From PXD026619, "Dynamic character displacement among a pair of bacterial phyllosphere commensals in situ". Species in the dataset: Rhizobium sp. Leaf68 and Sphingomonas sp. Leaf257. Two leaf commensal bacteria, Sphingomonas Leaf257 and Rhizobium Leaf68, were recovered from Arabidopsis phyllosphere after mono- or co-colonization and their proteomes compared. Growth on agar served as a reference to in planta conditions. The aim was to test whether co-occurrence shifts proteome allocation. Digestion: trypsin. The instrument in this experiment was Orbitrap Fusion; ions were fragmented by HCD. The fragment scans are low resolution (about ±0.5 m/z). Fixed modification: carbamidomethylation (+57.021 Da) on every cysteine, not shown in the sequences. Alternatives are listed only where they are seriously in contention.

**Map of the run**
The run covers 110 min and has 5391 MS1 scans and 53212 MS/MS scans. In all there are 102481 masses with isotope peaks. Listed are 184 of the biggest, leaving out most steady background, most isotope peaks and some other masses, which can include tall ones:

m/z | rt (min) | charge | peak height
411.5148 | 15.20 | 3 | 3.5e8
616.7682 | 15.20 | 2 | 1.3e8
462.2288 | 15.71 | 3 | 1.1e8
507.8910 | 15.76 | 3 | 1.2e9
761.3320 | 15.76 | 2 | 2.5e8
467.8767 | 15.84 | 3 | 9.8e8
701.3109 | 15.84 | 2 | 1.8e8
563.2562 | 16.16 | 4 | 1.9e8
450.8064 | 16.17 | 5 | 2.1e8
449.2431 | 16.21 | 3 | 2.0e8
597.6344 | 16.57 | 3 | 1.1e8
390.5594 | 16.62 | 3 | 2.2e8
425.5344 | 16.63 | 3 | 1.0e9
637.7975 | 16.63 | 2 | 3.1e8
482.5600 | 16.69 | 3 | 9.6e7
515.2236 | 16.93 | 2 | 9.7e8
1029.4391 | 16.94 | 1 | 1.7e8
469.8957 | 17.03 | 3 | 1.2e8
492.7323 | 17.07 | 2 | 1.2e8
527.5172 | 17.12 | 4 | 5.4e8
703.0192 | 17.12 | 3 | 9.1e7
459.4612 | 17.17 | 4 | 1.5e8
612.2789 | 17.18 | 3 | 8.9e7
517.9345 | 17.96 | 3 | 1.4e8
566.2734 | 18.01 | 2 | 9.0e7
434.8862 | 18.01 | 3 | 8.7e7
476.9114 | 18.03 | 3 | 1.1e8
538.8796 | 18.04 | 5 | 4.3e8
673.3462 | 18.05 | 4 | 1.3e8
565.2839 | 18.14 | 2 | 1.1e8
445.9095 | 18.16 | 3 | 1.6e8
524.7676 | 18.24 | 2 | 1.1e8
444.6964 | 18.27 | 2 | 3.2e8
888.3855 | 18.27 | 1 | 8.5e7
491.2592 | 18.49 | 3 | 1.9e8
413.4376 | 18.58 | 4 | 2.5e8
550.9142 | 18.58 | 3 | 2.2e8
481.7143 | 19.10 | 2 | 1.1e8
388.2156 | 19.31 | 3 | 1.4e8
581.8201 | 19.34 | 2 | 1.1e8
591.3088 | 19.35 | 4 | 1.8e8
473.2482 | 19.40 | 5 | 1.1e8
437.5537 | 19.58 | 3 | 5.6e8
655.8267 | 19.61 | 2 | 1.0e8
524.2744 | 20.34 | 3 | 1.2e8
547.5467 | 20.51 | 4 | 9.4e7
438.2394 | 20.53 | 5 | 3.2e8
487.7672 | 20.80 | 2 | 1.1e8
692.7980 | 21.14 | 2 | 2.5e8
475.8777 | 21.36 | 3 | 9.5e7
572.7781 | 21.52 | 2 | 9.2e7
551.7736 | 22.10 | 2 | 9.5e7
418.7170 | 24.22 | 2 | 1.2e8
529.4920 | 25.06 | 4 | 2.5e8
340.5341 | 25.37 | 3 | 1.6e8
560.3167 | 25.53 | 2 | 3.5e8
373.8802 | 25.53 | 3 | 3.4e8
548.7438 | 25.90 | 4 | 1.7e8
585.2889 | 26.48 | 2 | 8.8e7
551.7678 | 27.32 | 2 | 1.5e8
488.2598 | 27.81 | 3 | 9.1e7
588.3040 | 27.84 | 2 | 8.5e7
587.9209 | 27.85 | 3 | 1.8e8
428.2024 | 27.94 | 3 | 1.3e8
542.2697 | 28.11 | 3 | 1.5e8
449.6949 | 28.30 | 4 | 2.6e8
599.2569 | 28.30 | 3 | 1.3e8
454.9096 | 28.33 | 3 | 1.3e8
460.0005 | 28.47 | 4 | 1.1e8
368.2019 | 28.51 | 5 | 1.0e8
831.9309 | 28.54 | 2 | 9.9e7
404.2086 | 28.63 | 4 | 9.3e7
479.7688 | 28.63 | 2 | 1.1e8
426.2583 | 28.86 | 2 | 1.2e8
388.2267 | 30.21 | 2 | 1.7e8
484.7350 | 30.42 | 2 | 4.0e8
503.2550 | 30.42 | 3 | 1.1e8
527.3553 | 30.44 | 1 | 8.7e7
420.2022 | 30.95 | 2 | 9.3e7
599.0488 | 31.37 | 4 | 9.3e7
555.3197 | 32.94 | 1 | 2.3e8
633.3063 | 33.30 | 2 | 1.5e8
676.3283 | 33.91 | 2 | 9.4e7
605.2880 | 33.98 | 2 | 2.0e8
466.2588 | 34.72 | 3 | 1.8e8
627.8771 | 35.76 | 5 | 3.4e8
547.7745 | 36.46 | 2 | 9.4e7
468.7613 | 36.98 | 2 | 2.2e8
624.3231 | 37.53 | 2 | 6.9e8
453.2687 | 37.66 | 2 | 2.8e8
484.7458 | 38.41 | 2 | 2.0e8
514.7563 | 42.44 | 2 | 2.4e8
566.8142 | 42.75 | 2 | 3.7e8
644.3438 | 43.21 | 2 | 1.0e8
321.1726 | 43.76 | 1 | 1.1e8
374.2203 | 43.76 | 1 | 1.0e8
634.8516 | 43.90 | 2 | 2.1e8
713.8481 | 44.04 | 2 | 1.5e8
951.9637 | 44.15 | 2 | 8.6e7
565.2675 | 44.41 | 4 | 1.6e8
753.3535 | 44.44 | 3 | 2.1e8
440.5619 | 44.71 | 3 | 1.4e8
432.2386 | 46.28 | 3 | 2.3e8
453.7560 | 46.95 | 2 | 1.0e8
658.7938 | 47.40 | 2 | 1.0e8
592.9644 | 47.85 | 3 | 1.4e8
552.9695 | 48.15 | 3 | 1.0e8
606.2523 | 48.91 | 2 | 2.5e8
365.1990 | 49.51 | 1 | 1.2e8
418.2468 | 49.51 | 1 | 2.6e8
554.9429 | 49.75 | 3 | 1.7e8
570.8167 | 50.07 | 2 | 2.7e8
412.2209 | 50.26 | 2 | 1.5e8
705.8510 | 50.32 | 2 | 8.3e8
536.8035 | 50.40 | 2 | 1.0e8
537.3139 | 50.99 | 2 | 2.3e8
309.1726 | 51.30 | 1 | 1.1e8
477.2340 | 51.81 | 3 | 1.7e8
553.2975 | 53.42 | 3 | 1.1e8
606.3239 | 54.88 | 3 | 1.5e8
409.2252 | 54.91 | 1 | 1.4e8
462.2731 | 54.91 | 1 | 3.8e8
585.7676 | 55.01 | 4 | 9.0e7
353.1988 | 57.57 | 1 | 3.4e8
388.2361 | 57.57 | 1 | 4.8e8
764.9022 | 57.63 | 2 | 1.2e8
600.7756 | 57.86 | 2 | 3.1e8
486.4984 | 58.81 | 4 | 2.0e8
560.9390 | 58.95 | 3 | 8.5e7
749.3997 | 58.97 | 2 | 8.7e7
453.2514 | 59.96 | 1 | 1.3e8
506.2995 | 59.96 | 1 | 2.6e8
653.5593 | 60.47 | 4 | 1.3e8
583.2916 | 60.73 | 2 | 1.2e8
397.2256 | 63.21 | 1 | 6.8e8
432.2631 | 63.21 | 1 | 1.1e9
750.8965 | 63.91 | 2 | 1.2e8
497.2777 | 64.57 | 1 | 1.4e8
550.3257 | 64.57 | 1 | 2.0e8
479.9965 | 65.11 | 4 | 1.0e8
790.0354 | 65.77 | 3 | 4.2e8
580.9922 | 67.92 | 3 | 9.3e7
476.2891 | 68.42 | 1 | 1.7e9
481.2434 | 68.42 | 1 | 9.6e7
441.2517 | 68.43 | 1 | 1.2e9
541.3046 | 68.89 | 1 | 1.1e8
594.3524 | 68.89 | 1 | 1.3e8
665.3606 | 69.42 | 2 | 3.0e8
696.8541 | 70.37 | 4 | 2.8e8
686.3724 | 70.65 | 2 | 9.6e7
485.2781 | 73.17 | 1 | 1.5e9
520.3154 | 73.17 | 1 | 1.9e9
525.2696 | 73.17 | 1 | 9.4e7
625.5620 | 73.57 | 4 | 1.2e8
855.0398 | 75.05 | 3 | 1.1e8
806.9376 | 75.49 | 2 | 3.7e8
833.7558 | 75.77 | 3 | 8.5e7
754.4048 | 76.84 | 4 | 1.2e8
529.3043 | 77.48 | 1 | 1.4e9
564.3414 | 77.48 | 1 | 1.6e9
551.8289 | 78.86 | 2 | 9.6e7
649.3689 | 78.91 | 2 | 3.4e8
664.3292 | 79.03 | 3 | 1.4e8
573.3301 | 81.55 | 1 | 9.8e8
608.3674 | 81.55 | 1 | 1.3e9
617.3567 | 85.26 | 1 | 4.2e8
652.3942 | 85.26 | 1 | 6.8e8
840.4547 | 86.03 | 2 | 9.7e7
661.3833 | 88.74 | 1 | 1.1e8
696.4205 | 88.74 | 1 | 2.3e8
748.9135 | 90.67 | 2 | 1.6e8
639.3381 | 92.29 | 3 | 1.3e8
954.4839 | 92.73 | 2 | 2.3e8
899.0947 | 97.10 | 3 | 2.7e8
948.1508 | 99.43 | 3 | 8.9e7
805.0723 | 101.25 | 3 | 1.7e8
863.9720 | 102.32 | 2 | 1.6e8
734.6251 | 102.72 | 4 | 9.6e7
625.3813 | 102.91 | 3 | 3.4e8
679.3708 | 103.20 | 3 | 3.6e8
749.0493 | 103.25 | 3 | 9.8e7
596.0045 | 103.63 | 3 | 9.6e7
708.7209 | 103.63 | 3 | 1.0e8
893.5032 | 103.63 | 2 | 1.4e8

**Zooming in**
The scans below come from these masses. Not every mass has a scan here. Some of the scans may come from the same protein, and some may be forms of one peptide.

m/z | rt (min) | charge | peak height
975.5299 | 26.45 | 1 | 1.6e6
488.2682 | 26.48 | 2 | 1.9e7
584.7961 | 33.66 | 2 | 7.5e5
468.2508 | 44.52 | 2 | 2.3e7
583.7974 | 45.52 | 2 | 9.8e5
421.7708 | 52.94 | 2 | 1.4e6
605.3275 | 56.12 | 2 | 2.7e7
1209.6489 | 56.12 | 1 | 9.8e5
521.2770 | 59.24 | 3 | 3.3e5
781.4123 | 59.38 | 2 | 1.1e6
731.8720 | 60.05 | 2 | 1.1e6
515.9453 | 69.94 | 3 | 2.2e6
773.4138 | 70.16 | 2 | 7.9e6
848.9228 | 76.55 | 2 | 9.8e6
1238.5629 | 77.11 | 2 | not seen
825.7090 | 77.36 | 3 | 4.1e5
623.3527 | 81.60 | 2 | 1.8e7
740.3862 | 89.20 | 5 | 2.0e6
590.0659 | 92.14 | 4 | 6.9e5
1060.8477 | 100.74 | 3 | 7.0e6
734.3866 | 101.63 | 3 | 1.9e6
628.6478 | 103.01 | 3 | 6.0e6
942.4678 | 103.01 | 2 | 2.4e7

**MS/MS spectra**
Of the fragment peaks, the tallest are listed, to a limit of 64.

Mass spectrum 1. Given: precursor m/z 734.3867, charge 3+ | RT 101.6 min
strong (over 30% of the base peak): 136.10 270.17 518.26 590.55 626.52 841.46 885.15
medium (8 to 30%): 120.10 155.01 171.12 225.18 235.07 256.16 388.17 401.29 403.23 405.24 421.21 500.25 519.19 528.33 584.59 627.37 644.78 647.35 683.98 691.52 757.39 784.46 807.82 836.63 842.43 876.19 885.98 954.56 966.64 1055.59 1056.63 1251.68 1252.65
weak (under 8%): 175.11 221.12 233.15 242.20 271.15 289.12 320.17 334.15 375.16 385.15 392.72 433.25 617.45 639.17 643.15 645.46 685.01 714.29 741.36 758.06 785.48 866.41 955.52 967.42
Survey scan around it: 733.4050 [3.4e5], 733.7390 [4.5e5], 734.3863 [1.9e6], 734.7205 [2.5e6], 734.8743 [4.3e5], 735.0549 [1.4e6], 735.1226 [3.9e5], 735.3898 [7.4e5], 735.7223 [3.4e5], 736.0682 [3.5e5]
ID: IGVYPGTFDPVTLGHMDIIR 0.99
Source protein: Phosphopantetheine adenylyltransferase (coaD, A0ABU5LVB7, Sphingomonas sanguinis)
Fragment annotation: 120.10: immonium F; 136.10: immonium Y; 171.12: b2; 175.11: y1; 242.20: a3; 270.17: b3; 392.72: y6^2; 401.29: y3; 405.24: a4; 421.21: y7^2; 433.25: b4; 528.33: y9^2; 590.55: y16^3; 617.45: y11-18^2; 626.52: y11^2; 644.78: y17^3; 647.35: y5; 683.98: y12^2; 757.39: y13^2; 784.46: y6; 807.82: y14^2; 836.63: y15^2; 841.46: y7; 842.43: y7+i; 876.19: y16-18^2; 885.15: y16^2; 954.56: y8; 955.52: y8+i; 966.64: y17^2; 1055.59: y9; 1056.63: y9+i; 1251.68: y11; 1252.65: y11+i

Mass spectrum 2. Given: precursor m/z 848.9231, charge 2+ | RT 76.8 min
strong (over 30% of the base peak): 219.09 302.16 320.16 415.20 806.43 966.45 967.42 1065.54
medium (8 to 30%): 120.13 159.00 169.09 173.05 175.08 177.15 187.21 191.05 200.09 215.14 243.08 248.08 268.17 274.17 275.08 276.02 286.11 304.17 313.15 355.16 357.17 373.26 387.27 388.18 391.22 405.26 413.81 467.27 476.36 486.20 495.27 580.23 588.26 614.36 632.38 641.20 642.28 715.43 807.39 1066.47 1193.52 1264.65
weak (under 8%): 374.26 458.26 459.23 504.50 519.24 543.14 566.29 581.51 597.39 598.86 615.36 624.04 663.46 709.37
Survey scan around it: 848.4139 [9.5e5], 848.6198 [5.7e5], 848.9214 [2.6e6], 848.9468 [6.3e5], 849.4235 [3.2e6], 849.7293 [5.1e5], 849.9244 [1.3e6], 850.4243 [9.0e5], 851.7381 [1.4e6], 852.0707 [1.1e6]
ID: FATIAQVCPELYER 0.99
Source protein: Aminotransferase (N4G62_09860, A0ABU5LQV4, Sphingomonas sanguinis)
Fragment annotation: 175.08: y1; 191.05: a2; 219.09: b2; 286.11: y2-18; 302.16: b3-18; 304.17: y2; 320.16: b3; 405.26: a4; 415.20: b4-18; 467.27: y3; 476.36: a5; 486.20: b5-18; 580.23: y4; 597.39: y9^2; 614.36: b6-18; 624.04: y10-18^2; 632.38: b6; 709.37: y5; 806.43: y6; 807.39: y6+i; 966.45: y7; 967.42: y7+i; 1065.54: y8; 1066.47: y8+i; 1193.52: y9; 1264.65: y10

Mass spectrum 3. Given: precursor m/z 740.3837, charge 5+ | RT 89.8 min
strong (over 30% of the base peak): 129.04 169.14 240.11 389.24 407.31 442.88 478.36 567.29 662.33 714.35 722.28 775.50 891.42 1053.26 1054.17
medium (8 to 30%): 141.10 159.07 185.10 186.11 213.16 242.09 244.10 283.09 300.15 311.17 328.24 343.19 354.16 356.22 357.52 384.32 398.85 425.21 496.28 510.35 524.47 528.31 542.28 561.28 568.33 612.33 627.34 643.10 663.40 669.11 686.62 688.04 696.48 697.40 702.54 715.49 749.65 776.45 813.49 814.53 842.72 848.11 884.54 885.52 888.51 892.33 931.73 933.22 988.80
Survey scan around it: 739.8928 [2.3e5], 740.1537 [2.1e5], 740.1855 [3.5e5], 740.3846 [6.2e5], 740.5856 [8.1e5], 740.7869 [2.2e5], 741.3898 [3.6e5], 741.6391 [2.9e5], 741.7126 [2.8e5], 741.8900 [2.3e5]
ID: unidentified

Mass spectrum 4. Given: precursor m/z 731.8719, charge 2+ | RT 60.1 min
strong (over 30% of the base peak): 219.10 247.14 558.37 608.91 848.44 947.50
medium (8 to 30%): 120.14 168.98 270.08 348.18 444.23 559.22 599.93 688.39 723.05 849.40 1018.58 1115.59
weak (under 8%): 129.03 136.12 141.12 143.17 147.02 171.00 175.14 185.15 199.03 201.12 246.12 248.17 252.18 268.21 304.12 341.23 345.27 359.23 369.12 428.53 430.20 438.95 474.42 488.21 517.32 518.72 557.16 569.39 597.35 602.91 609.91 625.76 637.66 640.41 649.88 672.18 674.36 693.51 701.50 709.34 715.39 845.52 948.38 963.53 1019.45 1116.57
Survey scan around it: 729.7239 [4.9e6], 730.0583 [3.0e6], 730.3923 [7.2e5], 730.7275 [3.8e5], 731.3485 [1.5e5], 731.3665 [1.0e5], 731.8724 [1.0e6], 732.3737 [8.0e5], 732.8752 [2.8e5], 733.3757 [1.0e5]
ID: FVTPAVCEDVVAR 0.99
Source protein: Phosphopantetheine adenylyltransferase (coaD, A0ABU5LVB7, Sphingomonas sanguinis)
Fragment annotation: 175.14: y1; 219.10: a2; 246.12: y2; 247.14: b2; 345.27: y3; 348.18: b3; 444.23: y4; 474.42: y8^2; 488.21: a5; 558.37: y10^2; 597.35: b6-18; 599.93: y11-18^2; 608.91: y11^2; 688.39: y6; 723.05: precursor-18^2; 848.44: y7; 849.40: y7+i; 947.50: y8; 948.38: y8+i; 1018.58: y9; 1019.45: b9; 1115.59: y10; 1116.57: y10+i

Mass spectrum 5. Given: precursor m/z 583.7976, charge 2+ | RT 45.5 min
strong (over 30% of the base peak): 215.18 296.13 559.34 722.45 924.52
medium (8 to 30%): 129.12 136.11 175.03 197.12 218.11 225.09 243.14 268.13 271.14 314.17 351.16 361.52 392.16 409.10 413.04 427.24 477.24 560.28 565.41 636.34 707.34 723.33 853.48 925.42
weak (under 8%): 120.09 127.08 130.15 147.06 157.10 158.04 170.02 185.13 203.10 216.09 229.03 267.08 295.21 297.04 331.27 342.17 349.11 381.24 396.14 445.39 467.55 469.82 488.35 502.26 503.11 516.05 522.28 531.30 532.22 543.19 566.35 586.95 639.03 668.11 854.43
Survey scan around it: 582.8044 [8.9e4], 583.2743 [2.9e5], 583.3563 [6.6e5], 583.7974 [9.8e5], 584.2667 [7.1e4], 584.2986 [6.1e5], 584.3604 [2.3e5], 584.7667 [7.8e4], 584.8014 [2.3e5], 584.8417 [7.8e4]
ID: EIAMYGGNIAK 0.99
Source protein: Phosphopantetheine adenylyltransferase (coaD, A0ABU5LVB7, Sphingomonas sanguinis)
Fragment annotation: 129.12: y1-18; 136.11: immonium Y; 147.06: y1; 215.18: a2; 218.11: y2; 225.09: b2-18; 243.14: b2; 296.13: b3-18; 314.17: b3; 331.27: y3; 502.26: y5; 559.34: y6; 560.28: y6+i; 722.45: y7; 723.33: y7+i; 853.48: y8; 854.43: y8+i; 924.52: y9; 925.42: y9+i

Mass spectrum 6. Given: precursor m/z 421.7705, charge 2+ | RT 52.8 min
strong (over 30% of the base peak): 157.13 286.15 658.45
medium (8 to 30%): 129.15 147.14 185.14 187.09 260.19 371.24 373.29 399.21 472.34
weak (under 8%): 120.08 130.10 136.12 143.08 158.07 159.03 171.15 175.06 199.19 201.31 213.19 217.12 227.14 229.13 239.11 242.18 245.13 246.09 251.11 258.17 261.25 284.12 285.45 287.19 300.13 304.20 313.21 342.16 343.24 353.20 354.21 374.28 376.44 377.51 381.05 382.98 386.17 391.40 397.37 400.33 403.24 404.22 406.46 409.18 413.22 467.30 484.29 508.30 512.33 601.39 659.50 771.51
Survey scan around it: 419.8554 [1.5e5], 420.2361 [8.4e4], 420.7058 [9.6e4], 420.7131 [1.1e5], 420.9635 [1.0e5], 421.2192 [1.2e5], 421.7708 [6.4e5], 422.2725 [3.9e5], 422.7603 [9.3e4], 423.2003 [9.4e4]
ID: ALGEVILK 0.99
Source protein: Aminotransferase (N4G62_09860, A0ABU5LQV4, Sphingomonas sanguinis)
Fragment annotation: 129.15: y1-18; 147.14: y1; 157.13: a2; 185.14: b2; 260.19: y2; 343.24: a4; 353.20: b4-18; 371.24: b4; 373.29: y3; 374.28: y3+i; 472.34: y4; 601.39: y5; 658.45: y6; 659.50: y6+i; 771.51: y7

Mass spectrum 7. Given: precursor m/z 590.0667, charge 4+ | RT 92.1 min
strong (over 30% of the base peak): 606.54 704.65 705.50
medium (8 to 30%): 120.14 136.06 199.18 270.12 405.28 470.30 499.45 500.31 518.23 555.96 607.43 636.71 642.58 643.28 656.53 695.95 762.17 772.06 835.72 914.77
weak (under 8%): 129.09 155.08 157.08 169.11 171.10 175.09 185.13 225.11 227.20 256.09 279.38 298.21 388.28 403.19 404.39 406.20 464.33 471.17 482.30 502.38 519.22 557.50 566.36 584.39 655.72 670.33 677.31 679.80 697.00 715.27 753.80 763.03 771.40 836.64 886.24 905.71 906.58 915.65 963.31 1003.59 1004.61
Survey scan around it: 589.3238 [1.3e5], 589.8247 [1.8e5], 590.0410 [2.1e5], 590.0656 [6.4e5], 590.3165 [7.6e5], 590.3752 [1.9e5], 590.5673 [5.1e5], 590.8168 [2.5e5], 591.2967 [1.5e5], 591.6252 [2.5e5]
Against scan 1, this peptide measures about 156.10 Da heavier. Recurring here: scan 1's b2, b3 and y1. Moved by the same mass, divided by the ion's charge: that scan's y7^2 to 499.45 (y8^2 here), y9^2 to 606.54 (y10^2 here), y11^2 to 704.65 (y12^2 here), y12^2 to 762.17 (y13^2 here), y13^2 to 835.72 (y14^2 here).
ID: IGVYPGTFDPVTLGHMDIIRR 0.99
Source protein: Phosphopantetheine adenylyltransferase (coaD, A0ABU5LVB7, Sphingomonas sanguinis)
Fragment annotation: 120.14: immonium F; 136.06: immonium Y; 171.10: b2; 175.09: y1; 270.12: b3; 405.28: a4; 470.30: y12^3; 499.45: y8^2; 555.96: y9^2; 606.54: y10^2; 642.58: y17^3; 670.33: b7-18; 704.65: y12^2; 762.17: y13^2; 835.72: y14^2; 886.24: y15^2; 914.77: y16^2

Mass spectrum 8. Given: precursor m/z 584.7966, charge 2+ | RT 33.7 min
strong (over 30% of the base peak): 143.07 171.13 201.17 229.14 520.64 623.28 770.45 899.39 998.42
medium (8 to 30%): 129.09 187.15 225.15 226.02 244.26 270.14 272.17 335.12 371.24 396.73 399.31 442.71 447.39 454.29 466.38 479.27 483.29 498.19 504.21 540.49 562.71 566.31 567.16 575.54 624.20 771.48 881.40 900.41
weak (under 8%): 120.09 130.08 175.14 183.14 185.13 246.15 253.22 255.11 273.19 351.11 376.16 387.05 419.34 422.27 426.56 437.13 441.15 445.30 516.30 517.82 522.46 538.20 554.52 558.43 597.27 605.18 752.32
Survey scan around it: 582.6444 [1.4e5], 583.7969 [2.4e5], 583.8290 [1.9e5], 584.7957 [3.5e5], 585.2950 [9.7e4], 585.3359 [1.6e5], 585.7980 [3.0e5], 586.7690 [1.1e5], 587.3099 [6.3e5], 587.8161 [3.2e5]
ID: AVVEFGSGSSTK 0.99
Source protein: L-histidine N(Alpha)-methyltransferase (egtD, A0A7Y7UR37, Sphingomonas sanguinis)
Fragment annotation: 120.09: immonium F; 129.09: y1-18; 143.07: a2; 171.13: b2; 270.14: b3; 335.12: y3; 371.24: a4; 399.31: b4; 422.27: y4; 479.27: y5; 566.31: y6; 567.16: y6+i; 623.28: y7; 624.20: y7+i; 752.32: y8-18; 770.45: y8; 771.48: y8+i; 881.40: y9-18; 899.39: y9; 900.41: y9+i; 998.42: y10

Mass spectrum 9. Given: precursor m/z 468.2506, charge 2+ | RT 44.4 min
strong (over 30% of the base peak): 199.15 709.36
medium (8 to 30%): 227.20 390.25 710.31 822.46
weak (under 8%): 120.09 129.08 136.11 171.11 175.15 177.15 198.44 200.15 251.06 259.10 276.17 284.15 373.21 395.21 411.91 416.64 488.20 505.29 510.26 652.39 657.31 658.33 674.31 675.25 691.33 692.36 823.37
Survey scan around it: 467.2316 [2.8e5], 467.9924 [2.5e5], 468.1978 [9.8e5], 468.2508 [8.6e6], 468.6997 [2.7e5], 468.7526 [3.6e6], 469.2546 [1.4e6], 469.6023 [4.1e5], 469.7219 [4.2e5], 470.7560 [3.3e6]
ID: LLGFTDNR 0.75; or LLGFDTNR 0.10
These differ by one swap of neighbours.
Source protein: Superfamily II DNA/RNA helicase (GGI64_005814, A0A7Z0E4F8, Rhizobium leguminosarum), if the peptide is right
Fragment annotation for the leading candidate: 120.09: immonium F; 175.15: y1; 199.15: a2; 227.20: b2; 284.15: b3; 505.29: y4; 652.39: y5; 692.36: y6-17; 709.36: y6; 710.31: y6+i; 822.46: y7; 823.37: y7+i

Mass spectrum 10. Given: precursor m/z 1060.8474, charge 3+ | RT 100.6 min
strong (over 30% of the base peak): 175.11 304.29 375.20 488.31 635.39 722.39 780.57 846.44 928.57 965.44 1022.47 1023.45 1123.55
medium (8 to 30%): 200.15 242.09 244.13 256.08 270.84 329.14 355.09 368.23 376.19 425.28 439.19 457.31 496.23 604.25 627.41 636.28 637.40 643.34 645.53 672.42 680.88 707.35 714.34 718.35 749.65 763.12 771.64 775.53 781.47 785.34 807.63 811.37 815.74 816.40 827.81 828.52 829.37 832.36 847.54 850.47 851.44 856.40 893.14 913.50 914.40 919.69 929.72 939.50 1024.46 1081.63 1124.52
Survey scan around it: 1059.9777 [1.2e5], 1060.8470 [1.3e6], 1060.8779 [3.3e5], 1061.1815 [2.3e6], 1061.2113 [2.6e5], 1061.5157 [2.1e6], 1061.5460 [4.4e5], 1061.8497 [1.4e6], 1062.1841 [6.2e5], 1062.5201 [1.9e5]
ID: LQSQSTSNPCSVAQAAATAALTGDQSFLAER 0.99
Source protein: Aminotransferase (N4G62_09860, A0ABU5LQV4, Sphingomonas sanguinis)
Fragment annotation: 175.11: y1; 242.09: b2; 304.29: y2; 329.14: b3; 375.20: y3; 376.19: y3+i; 457.31: b4; 488.31: y4; 635.39: y5; 636.28: y5+i; 714.34: b7-18; 722.39: y6; 780.57: b15^2; 811.37: y16^2; 846.44: b8; 847.54: b8+i; 850.47: y7; 893.14: b18-18^2; 928.57: b19-18^2; 965.44: y8; 1022.47: y9; 1023.45: y9+i; 1123.55: y10; 1124.52: y10+i

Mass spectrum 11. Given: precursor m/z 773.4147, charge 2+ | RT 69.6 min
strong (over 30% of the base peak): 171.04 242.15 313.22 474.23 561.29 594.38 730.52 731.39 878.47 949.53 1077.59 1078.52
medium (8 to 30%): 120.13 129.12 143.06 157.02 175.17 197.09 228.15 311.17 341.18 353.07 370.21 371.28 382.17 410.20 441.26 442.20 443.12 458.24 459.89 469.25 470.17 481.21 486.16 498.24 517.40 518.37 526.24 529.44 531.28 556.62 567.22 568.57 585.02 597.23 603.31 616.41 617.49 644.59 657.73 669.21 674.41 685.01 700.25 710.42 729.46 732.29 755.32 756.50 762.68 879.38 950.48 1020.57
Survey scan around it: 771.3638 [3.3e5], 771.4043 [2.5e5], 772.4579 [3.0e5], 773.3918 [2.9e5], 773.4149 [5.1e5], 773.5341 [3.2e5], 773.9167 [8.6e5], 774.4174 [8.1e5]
ID: VAAVQGAAFGLSPAMR 0.99
Source protein: Aminotransferase (N4G62_09860, A0ABU5LQV4, Sphingomonas sanguinis)
Fragment annotation: 120.13: immonium F; 143.06: a2; 157.02: y1-18; 171.04: b2; 175.17: y1; 242.15: b3; 313.22: a4; 341.18: b4; 441.26: a5; 469.25: b5; 474.23: y4; 498.24: a6; 526.24: b6; 561.29: y5; 597.23: b7; 603.31: y12^2; 674.41: y6; 731.39: y7; 732.29: y7+i; 878.47: y8; 879.38: y8+i; 949.53: y9; 950.48: y9+i; 1020.57: y10; 1077.59: y11; 1078.52: y11+i

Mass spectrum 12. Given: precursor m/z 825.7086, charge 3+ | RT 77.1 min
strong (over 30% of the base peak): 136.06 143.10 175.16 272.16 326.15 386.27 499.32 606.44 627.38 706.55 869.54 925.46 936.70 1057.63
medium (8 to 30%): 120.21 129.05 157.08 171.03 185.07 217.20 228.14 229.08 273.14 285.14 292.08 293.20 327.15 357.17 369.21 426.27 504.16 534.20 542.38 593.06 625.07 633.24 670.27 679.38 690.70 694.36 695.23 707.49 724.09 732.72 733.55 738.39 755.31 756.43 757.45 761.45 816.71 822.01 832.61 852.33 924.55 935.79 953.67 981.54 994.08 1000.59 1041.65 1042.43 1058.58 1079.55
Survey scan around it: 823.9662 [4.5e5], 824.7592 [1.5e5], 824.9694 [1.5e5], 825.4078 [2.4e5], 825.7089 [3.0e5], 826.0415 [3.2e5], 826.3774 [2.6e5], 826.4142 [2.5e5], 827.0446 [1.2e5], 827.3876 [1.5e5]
ID: AVADFEYEYQMAGMNQQINPR 0.99
Source protein: Phosphopantetheine adenylyltransferase (coaD, A0ABU5LVB7, Sphingomonas sanguinis)
Fragment annotation: 120.21: immonium F; 136.06: immonium Y; 143.10: a2; 175.16: y1; 272.16: y2; 357.17: b4; 369.21: y3-17; 386.27: y3; 499.32: y4; 627.38: y5; 633.24: b6; 694.36: y12^2; 738.39: b13^2 or y6-17; 755.31: y6; 869.54: y7; 925.46: b8; 1000.59: y8; 1057.63: y9; 1058.58: y9+i

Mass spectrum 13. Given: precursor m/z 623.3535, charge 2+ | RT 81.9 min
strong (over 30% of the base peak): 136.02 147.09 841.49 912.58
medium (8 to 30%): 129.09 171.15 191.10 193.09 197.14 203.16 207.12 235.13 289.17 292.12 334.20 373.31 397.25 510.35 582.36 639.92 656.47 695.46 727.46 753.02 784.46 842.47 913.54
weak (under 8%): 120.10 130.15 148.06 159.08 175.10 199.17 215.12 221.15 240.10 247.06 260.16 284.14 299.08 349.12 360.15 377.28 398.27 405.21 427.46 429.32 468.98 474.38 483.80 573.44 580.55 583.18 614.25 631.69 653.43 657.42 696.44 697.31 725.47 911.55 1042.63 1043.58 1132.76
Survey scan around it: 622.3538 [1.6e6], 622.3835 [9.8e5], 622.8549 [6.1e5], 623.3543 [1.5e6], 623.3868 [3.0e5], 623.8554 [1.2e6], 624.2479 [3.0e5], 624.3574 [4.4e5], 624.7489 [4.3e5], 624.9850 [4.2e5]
ID: IGYAGGAPWLIK 0.99
Source protein: Aminotransferase (N4G62_09860, A0ABU5LQV4, Sphingomonas sanguinis)
Fragment annotation: 129.09: y1-18; 136.02: immonium Y; 147.09: y1; 159.08: immonium W; 171.15: b2; 260.16: y2; 334.20: b3; 373.31: y3; 377.28: a4; 405.21: b4; 656.47: y5; 657.42: y5+i; 727.46: y6; 784.46: y7; 841.49: y8; 842.47: y8+i; 912.58: y9; 913.54: y9+i; 1132.76: y11

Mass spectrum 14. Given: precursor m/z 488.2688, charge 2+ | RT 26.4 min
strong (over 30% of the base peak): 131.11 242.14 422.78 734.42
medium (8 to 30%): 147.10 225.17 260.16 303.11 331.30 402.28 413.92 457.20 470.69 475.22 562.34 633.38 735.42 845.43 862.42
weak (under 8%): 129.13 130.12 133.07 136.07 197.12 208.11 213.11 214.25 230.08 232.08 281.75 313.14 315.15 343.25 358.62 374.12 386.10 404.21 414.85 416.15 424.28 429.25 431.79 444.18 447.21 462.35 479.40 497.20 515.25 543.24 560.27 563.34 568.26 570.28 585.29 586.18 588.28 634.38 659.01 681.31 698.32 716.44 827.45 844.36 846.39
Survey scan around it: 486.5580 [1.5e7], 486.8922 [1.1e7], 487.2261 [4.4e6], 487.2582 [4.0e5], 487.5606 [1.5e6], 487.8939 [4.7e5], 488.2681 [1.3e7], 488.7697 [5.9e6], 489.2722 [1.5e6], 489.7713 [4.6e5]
ID: IQTACAALK 0.99
Source protein: Aminotransferase (N4G62_09860, A0ABU5LQV4, Sphingomonas sanguinis)
Fragment annotation: 129.13: y1-18; 147.10: y1; 214.25: a2; 225.17: b2-17; 242.14: b2; 260.16: y2; 315.15: a3; 331.30: y3; 343.25: b3; 402.28: y4; 422.78: y8-18^2; 562.34: y5; 563.34: y5+i; 633.38: y6; 634.38: y6+i; 698.32: b7-18; 734.42: y7; 735.42: y7+i; 844.36: y8-18; 845.43: y8-17; 846.39: y8-17+i; 862.42: y8

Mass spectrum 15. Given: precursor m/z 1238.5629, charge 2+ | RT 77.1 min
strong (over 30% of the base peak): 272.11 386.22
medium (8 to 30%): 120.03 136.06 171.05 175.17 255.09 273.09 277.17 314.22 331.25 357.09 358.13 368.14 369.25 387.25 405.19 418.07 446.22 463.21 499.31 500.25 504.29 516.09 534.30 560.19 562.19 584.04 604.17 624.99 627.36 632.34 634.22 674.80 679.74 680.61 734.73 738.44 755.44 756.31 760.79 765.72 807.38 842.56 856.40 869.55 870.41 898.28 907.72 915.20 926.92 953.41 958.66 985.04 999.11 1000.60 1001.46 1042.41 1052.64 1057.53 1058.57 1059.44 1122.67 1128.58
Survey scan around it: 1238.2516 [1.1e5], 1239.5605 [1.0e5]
ID: AVADFEYEYQMAGMNQQINPR with an M+1 precursor 0.99
Source protein: Phosphopantetheine adenylyltransferase (coaD, A0ABU5LVB7, Sphingomonas sanguinis)
Fragment annotation: 120.03: immonium F; 136.06: immonium Y; 171.05: b2; 175.17: y1; 272.11: y2; 357.09: b4; 368.14: y3-18; 386.22: y3; 387.25: y3+i; 499.31: y4; 504.29: b5; 627.36: y5; 738.44: y6-17; 755.44: y6; 869.55: y7; 1000.60: y8; 1001.46: y8+i; 1057.53: y9; 1128.58: y10

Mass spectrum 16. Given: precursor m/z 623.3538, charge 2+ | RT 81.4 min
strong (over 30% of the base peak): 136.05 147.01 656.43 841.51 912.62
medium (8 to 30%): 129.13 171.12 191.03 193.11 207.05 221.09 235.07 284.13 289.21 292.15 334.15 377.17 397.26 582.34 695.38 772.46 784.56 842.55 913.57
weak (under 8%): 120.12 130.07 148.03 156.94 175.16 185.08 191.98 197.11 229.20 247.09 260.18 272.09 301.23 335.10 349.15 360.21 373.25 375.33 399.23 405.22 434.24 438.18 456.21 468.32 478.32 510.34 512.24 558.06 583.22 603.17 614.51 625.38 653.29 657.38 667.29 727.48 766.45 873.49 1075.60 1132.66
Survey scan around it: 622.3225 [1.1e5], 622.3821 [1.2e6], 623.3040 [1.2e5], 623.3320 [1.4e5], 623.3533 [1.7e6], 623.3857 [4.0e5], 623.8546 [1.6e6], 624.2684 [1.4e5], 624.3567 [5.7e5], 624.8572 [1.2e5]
The same precursor as scan 13 and at about the same time. Shared peaks include that scan's y2, y3, y5, y6, y7, y8, y9 and y11.
ID: IGYAGGAPWLIK 0.98
Source protein: Aminotransferase (N4G62_09860, A0ABU5LQV4, Sphingomonas sanguinis)
Fragment annotation: 129.13: y1-18; 136.05: immonium Y; 147.01: y1; 171.12: b2; 260.18: y2; 334.15: b3; 373.25: y3; 377.17: a4; 405.22: b4; 434.24: a5; 614.51: precursor-18^2; 656.43: y5; 657.38: y5+i; 727.48: y6; 766.45: y7-18; 784.56: y7; 841.51: y8; 842.55: y8+i; 873.49: b9; 912.62: y9; 913.57: y9+i; 1075.60: y10; 1132.66: y11

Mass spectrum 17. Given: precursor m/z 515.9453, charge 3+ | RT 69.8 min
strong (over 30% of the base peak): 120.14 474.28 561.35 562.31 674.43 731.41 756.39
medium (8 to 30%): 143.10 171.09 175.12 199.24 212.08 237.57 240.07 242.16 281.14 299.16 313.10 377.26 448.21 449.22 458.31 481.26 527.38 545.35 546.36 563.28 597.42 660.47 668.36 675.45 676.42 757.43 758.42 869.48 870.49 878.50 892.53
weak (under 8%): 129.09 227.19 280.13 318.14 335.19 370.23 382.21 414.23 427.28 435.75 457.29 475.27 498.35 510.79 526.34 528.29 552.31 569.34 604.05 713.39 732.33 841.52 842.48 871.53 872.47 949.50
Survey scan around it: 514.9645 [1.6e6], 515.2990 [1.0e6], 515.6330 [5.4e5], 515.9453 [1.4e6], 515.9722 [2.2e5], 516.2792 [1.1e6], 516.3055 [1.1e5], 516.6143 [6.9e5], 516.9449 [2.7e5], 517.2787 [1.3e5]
Same neutral mass as scan 11, in a different charge state and at about the same time. The peaks in common include that scan's b7, y1, y4, y5, y6, y7, y8 and y9.
ID: VAAVQGAAFGLSPAMR 0.99
Source protein: Aminotransferase (N4G62_09860, A0ABU5LQV4, Sphingomonas sanguinis)
Fragment annotation: 120.14: immonium F; 143.10: a2; 171.09: b2; 175.12: y1; 242.16: b3; 281.14: y5^2; 377.26: y3; 457.29: y4-17; 474.28: y4; 498.35: a6; 510.79: y10^2; 526.34: b6; 561.35: y5; 562.31: y5+i; 569.34: a7; 597.42: b7; 668.36: b8; 674.43: y6; 713.39: y7-18; 731.41: y7; 732.33: y7+i; 872.47: b10; 878.50: y8; 949.50: y9

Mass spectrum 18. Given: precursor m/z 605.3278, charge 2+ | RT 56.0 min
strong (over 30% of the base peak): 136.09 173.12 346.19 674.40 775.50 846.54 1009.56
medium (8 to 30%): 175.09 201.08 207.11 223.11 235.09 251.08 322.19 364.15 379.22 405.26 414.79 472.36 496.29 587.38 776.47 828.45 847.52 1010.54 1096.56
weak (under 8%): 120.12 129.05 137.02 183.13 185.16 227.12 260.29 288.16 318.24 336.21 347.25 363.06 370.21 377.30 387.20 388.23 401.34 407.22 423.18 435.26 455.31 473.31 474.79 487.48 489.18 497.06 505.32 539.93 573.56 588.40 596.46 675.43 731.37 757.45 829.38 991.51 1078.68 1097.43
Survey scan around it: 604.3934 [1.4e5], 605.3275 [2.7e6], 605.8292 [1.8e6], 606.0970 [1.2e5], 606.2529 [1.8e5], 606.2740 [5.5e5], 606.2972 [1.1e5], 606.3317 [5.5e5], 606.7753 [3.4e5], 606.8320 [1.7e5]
ID: ISYATSDALLR 0.99
Source protein: Aminotransferase (N4G62_09860, A0ABU5LQV4, Sphingomonas sanguinis)
Fragment annotation: 136.09: immonium Y; 173.12: a2; 175.09: y1; 183.13: b2-18; 201.08: b2; 288.16: y2; 336.21: a3; 346.19: b3-18; 364.15: b3; 379.22: y7-18^2; 388.23: y7^2; 401.34: y3; 407.22: a4; 414.79: y8-18^2; 435.26: b4; 455.31: y4-17; 472.36: y4; 473.31: y4+i; 496.29: y9-18^2; 505.32: y9^2; 587.38: y5; 588.40: y5+i; 596.46: precursor-18^2; 674.40: y6; 675.43: y6+i; 757.45: y7-18; 775.50: y7; 776.47: y7+i; 828.45: y8-18; 846.54: y8; 847.52: y8+i; 991.51: y9-18; 1009.56: y9; 1010.54: y9+i; 1096.56: y10; 1097.43: y10+i

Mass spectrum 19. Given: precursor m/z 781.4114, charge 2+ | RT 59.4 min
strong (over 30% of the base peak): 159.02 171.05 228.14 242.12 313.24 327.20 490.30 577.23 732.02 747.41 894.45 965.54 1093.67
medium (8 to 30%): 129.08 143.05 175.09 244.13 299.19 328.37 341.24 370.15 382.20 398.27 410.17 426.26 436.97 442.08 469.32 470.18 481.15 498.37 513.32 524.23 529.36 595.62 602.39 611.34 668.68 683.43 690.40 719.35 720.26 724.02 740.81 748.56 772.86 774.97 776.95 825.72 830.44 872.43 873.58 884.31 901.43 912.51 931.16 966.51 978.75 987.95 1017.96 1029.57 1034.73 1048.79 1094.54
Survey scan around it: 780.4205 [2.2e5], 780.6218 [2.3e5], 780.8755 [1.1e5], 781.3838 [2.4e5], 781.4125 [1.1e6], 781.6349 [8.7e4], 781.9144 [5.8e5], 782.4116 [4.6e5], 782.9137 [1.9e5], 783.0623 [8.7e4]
Against scan 11, this peptide measures about 15.99 Da heavier. The peaks in common include scan 11's b2, b3, b4, b5 and y1. Moved by the same mass: that scan's y4 to 490.30, y5 to 577.23, y6 to 690.40, y7 to 747.41, y8 to 894.45.
ID: VAAVQGAAFGLSPAM[+15.9949]R 0.99
Source protein: Aminotransferase (N4G62_09860, A0ABU5LQV4, Sphingomonas sanguinis)
Fragment annotation: 143.05: a2; 171.05: b2; 175.09: y1; 242.12: b3; 313.24: a4; 341.24: b4; 469.32: b5; 490.30: y4; 498.37: a6; 577.23: y5; 611.34: y12^2; 690.40: y6; 732.02: y15^2; 747.41: y7; 748.56: y7+i; 872.43: b10; 894.45: y8; 965.54: y9; 966.51: y9+i; 1093.67: y11; 1094.54: y11+i

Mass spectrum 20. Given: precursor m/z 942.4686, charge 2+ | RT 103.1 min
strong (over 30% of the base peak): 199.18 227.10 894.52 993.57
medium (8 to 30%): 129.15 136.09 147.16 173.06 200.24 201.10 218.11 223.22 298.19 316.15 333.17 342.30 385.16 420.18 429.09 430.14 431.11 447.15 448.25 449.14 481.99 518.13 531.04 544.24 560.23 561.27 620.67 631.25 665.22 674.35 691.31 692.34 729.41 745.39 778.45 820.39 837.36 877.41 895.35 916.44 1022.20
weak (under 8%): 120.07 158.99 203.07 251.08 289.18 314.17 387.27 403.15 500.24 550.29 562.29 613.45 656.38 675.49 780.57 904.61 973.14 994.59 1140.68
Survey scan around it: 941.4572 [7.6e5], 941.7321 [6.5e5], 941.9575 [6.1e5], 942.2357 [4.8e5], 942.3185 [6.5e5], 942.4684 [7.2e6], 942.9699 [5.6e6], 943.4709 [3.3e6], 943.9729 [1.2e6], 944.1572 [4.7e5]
ID: LIDSDEAFVGYLLDDAK 0.99
Source protein: Aminotransferase (N4G62_09860, A0ABU5LQV4, Sphingomonas sanguinis)
Fragment annotation: 120.07: immonium F; 129.15: y1-18; 136.09: immonium Y; 147.16: y1; 199.18: a2; 201.10: y2-17; 218.11: y2; 227.10: b2; 314.17: a3; 316.15: y3-17; 333.17: y3; 342.30: b3; 429.09: b4; 430.14: y4-18; 431.11: y4-17; 448.25: y4; 449.14: y4+i; 544.24: b5; 561.27: y5; 562.29: y5+i; 656.38: y6-18; 674.35: y6; 675.49: y6+i; 820.39: y7-17 or y15-18^2; 837.36: y7; 894.52: y8; 895.35: y8+i; 993.57: y9; 994.59: y9+i; 1140.68: y10

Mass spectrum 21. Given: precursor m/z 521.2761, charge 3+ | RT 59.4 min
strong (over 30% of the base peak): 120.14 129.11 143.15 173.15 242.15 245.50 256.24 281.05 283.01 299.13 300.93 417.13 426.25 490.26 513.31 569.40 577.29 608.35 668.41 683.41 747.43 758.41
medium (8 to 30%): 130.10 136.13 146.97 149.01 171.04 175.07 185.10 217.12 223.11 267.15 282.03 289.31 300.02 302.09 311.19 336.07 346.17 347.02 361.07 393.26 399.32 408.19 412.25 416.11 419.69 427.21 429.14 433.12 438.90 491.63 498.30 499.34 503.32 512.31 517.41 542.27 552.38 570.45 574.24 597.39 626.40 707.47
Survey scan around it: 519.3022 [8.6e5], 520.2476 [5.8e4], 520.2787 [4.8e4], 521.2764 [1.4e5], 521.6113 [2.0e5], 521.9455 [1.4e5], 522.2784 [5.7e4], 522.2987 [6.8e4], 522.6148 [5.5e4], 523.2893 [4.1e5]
The same neutral mass as scan 19, in a different charge state and at about the same time. Recurring here: scan 19's b2, b3, y1, y4, y5 and y7.
ID: VAAVQGAAFGLSPAM[+15.9949]R 0.99
Source protein: Aminotransferase (N4G62_09860, A0ABU5LQV4, Sphingomonas sanguinis)
Fragment annotation: 120.14: immonium F; 143.15: a2; 171.04: b2; 175.07: y1; 242.15: b3; 289.31: y5^2; 393.26: y3; 408.19: b9^2; 490.26: y4; 498.30: a6; 577.29: y5; 597.39: b7; 668.41: b8; 747.43: y7

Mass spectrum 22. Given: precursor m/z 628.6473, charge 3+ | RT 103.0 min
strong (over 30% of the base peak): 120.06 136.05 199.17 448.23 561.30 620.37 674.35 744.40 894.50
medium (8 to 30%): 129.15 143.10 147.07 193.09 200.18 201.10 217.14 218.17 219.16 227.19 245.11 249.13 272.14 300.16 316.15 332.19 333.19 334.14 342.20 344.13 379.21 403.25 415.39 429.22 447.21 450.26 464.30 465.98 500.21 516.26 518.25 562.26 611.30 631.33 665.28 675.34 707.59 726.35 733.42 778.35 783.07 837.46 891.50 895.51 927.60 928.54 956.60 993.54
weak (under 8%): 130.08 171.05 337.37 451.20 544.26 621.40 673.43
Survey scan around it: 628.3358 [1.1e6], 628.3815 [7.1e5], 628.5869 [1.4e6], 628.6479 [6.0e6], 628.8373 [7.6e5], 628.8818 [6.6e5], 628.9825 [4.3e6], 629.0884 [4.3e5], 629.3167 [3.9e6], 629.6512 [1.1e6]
Same neutral mass as scan 20, in a different charge state and at about the same time. The peaks in common include scan 20's y2, y3, y4, y5, y6, y7, y8 and y9.
ID: LIDSDEAFVGYLLDDAK 0.99
Source protein: Aminotransferase (N4G62_09860, A0ABU5LQV4, Sphingomonas sanguinis)
Fragment annotation: 120.06: immonium F; 129.15: y1-18; 136.05: immonium Y; 147.07: y1; 199.17: a2; 201.10: y2-17; 218.17: y2; 227.19: b2; 316.15: y3-17; 333.19: y3; 337.37: b6^2; 342.20: b3; 429.22: b4; 448.23: y4; 516.26: a5; 561.30: y5; 562.26: y5+i; 673.43: b6; 674.35: y6; 675.34: y6+i; 726.35: b7-18; 744.40: b7; 837.46: y7; 891.50: b8; 894.50: y8; 895.51: y8+i; 993.54: y9

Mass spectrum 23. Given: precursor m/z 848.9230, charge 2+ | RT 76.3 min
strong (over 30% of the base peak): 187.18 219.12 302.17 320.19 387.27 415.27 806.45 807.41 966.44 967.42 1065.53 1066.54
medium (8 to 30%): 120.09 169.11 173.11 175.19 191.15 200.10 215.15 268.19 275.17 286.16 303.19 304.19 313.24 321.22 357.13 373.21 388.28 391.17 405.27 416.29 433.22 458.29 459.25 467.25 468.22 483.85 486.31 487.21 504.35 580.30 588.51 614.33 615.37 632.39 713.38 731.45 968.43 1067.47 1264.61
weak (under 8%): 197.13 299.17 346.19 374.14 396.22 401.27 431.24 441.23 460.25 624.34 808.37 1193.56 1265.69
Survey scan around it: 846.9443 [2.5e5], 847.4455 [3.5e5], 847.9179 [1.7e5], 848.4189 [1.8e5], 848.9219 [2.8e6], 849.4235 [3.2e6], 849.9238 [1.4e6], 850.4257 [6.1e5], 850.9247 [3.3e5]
Same precursor as scan 2. Recurring here: scan 2's y2, y3, y4, y6, y7, y8, y9 and y10.
ID: FATIAQVCPELYER 0.99
Source protein: Aminotransferase (N4G62_09860, A0ABU5LQV4, Sphingomonas sanguinis)
Fragment annotation: 175.19: y1; 191.15: a2; 219.12: b2; 286.16: y2-18; 302.17: b3-18; 304.19: y2; 320.19: b3; 405.27: a4; 415.27: b4-18; 416.29: b4-18+i; 433.22: b4; 467.25: y3; 483.85: y7^2; 486.31: b5-18; 487.21: b5-18+i; 504.35: b5; 580.30: y4; 614.33: b6-18; 632.39: b6; 713.38: b7-18; 731.45: b7; 806.45: y6; 807.41: y6+i; 966.44: y7; 967.42: y7+i; 1065.53: y8; 1066.54: y8+i; 1193.56: y9; 1264.61: y10; 1265.69: y10+i

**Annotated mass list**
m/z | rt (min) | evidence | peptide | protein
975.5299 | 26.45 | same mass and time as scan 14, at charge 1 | IQTACAALK | Aminotransferase (A0ABU5LQV4)
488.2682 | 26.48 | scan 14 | IQTACAALK | Aminotransferase (A0ABU5LQV4)
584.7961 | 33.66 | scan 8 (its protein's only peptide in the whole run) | AVVEFGSGSSTK | egtD (rests on one peptide)
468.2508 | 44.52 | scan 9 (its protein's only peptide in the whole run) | LLGFTDNR (uncertain) | Superfamily II DNA/RNA helicase (A0A7Z0E4F8), if the peptide is right (rests on one peptide)
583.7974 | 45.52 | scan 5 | EIAMYGGNIAK | coaD
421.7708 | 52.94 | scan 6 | ALGEVILK | Aminotransferase (A0ABU5LQV4)
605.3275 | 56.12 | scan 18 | ISYATSDALLR | Aminotransferase (A0ABU5LQV4)
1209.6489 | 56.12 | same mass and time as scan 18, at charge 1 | ISYATSDALLR | Aminotransferase (A0ABU5LQV4)
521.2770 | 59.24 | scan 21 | VAAVQGAAFGLSPAM[+15.9949]R | Aminotransferase (A0ABU5LQV4)
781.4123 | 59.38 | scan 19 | VAAVQGAAFGLSPAM[+15.9949]R | Aminotransferase (A0ABU5LQV4)
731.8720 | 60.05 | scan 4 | FVTPAVCEDVVAR | coaD
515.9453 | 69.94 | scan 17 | VAAVQGAAFGLSPAMR | Aminotransferase (A0ABU5LQV4)
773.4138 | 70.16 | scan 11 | VAAVQGAAFGLSPAMR | Aminotransferase (A0ABU5LQV4)
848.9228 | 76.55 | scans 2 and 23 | FATIAQVCPELYER | Aminotransferase (A0ABU5LQV4)
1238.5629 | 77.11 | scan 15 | AVADFEYEYQMAGMNQQINPR with an M+1 precursor | coaD
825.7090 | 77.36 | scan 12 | AVADFEYEYQMAGMNQQINPR | coaD
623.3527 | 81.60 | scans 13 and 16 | IGYAGGAPWLIK | Aminotransferase (A0ABU5LQV4)
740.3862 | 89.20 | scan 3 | unknown | -
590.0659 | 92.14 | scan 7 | IGVYPGTFDPVTLGHMDIIRR | coaD
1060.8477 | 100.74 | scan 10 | LQSQSTSNPCSVAQAAATAALTGDQSFLAER | Aminotransferase (A0ABU5LQV4)
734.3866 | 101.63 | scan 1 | IGVYPGTFDPVTLGHMDIIR | coaD
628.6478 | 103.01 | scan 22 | LIDSDEAFVGYLLDDAK | Aminotransferase (A0ABU5LQV4)
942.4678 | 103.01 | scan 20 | LIDSDEAFVGYLLDDAK | Aminotransferase (A0ABU5LQV4)

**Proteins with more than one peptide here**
- Scans 1, 4, 5, 7, 12 and 15: 5 peptides of Phosphopantetheine adenylyltransferase (coaD, A0ABU5LVB7, Sphingomonas sanguinis). These scans cover residues 4-24, 93-113 and 135-158 of its 167 residues.
- Scans 2, 6, 10, 11, 13, 14, 16, 17, 18, 19, 20, 21, 22 and 23: 8 peptides of Aminotransferase (N4G62_09860, A0ABU5LQV4, Sphingomonas sanguinis). These scans cover residues 187-194, 216-229, 247-258, 263-293, 342-385 and 391-399 of its 399 residues.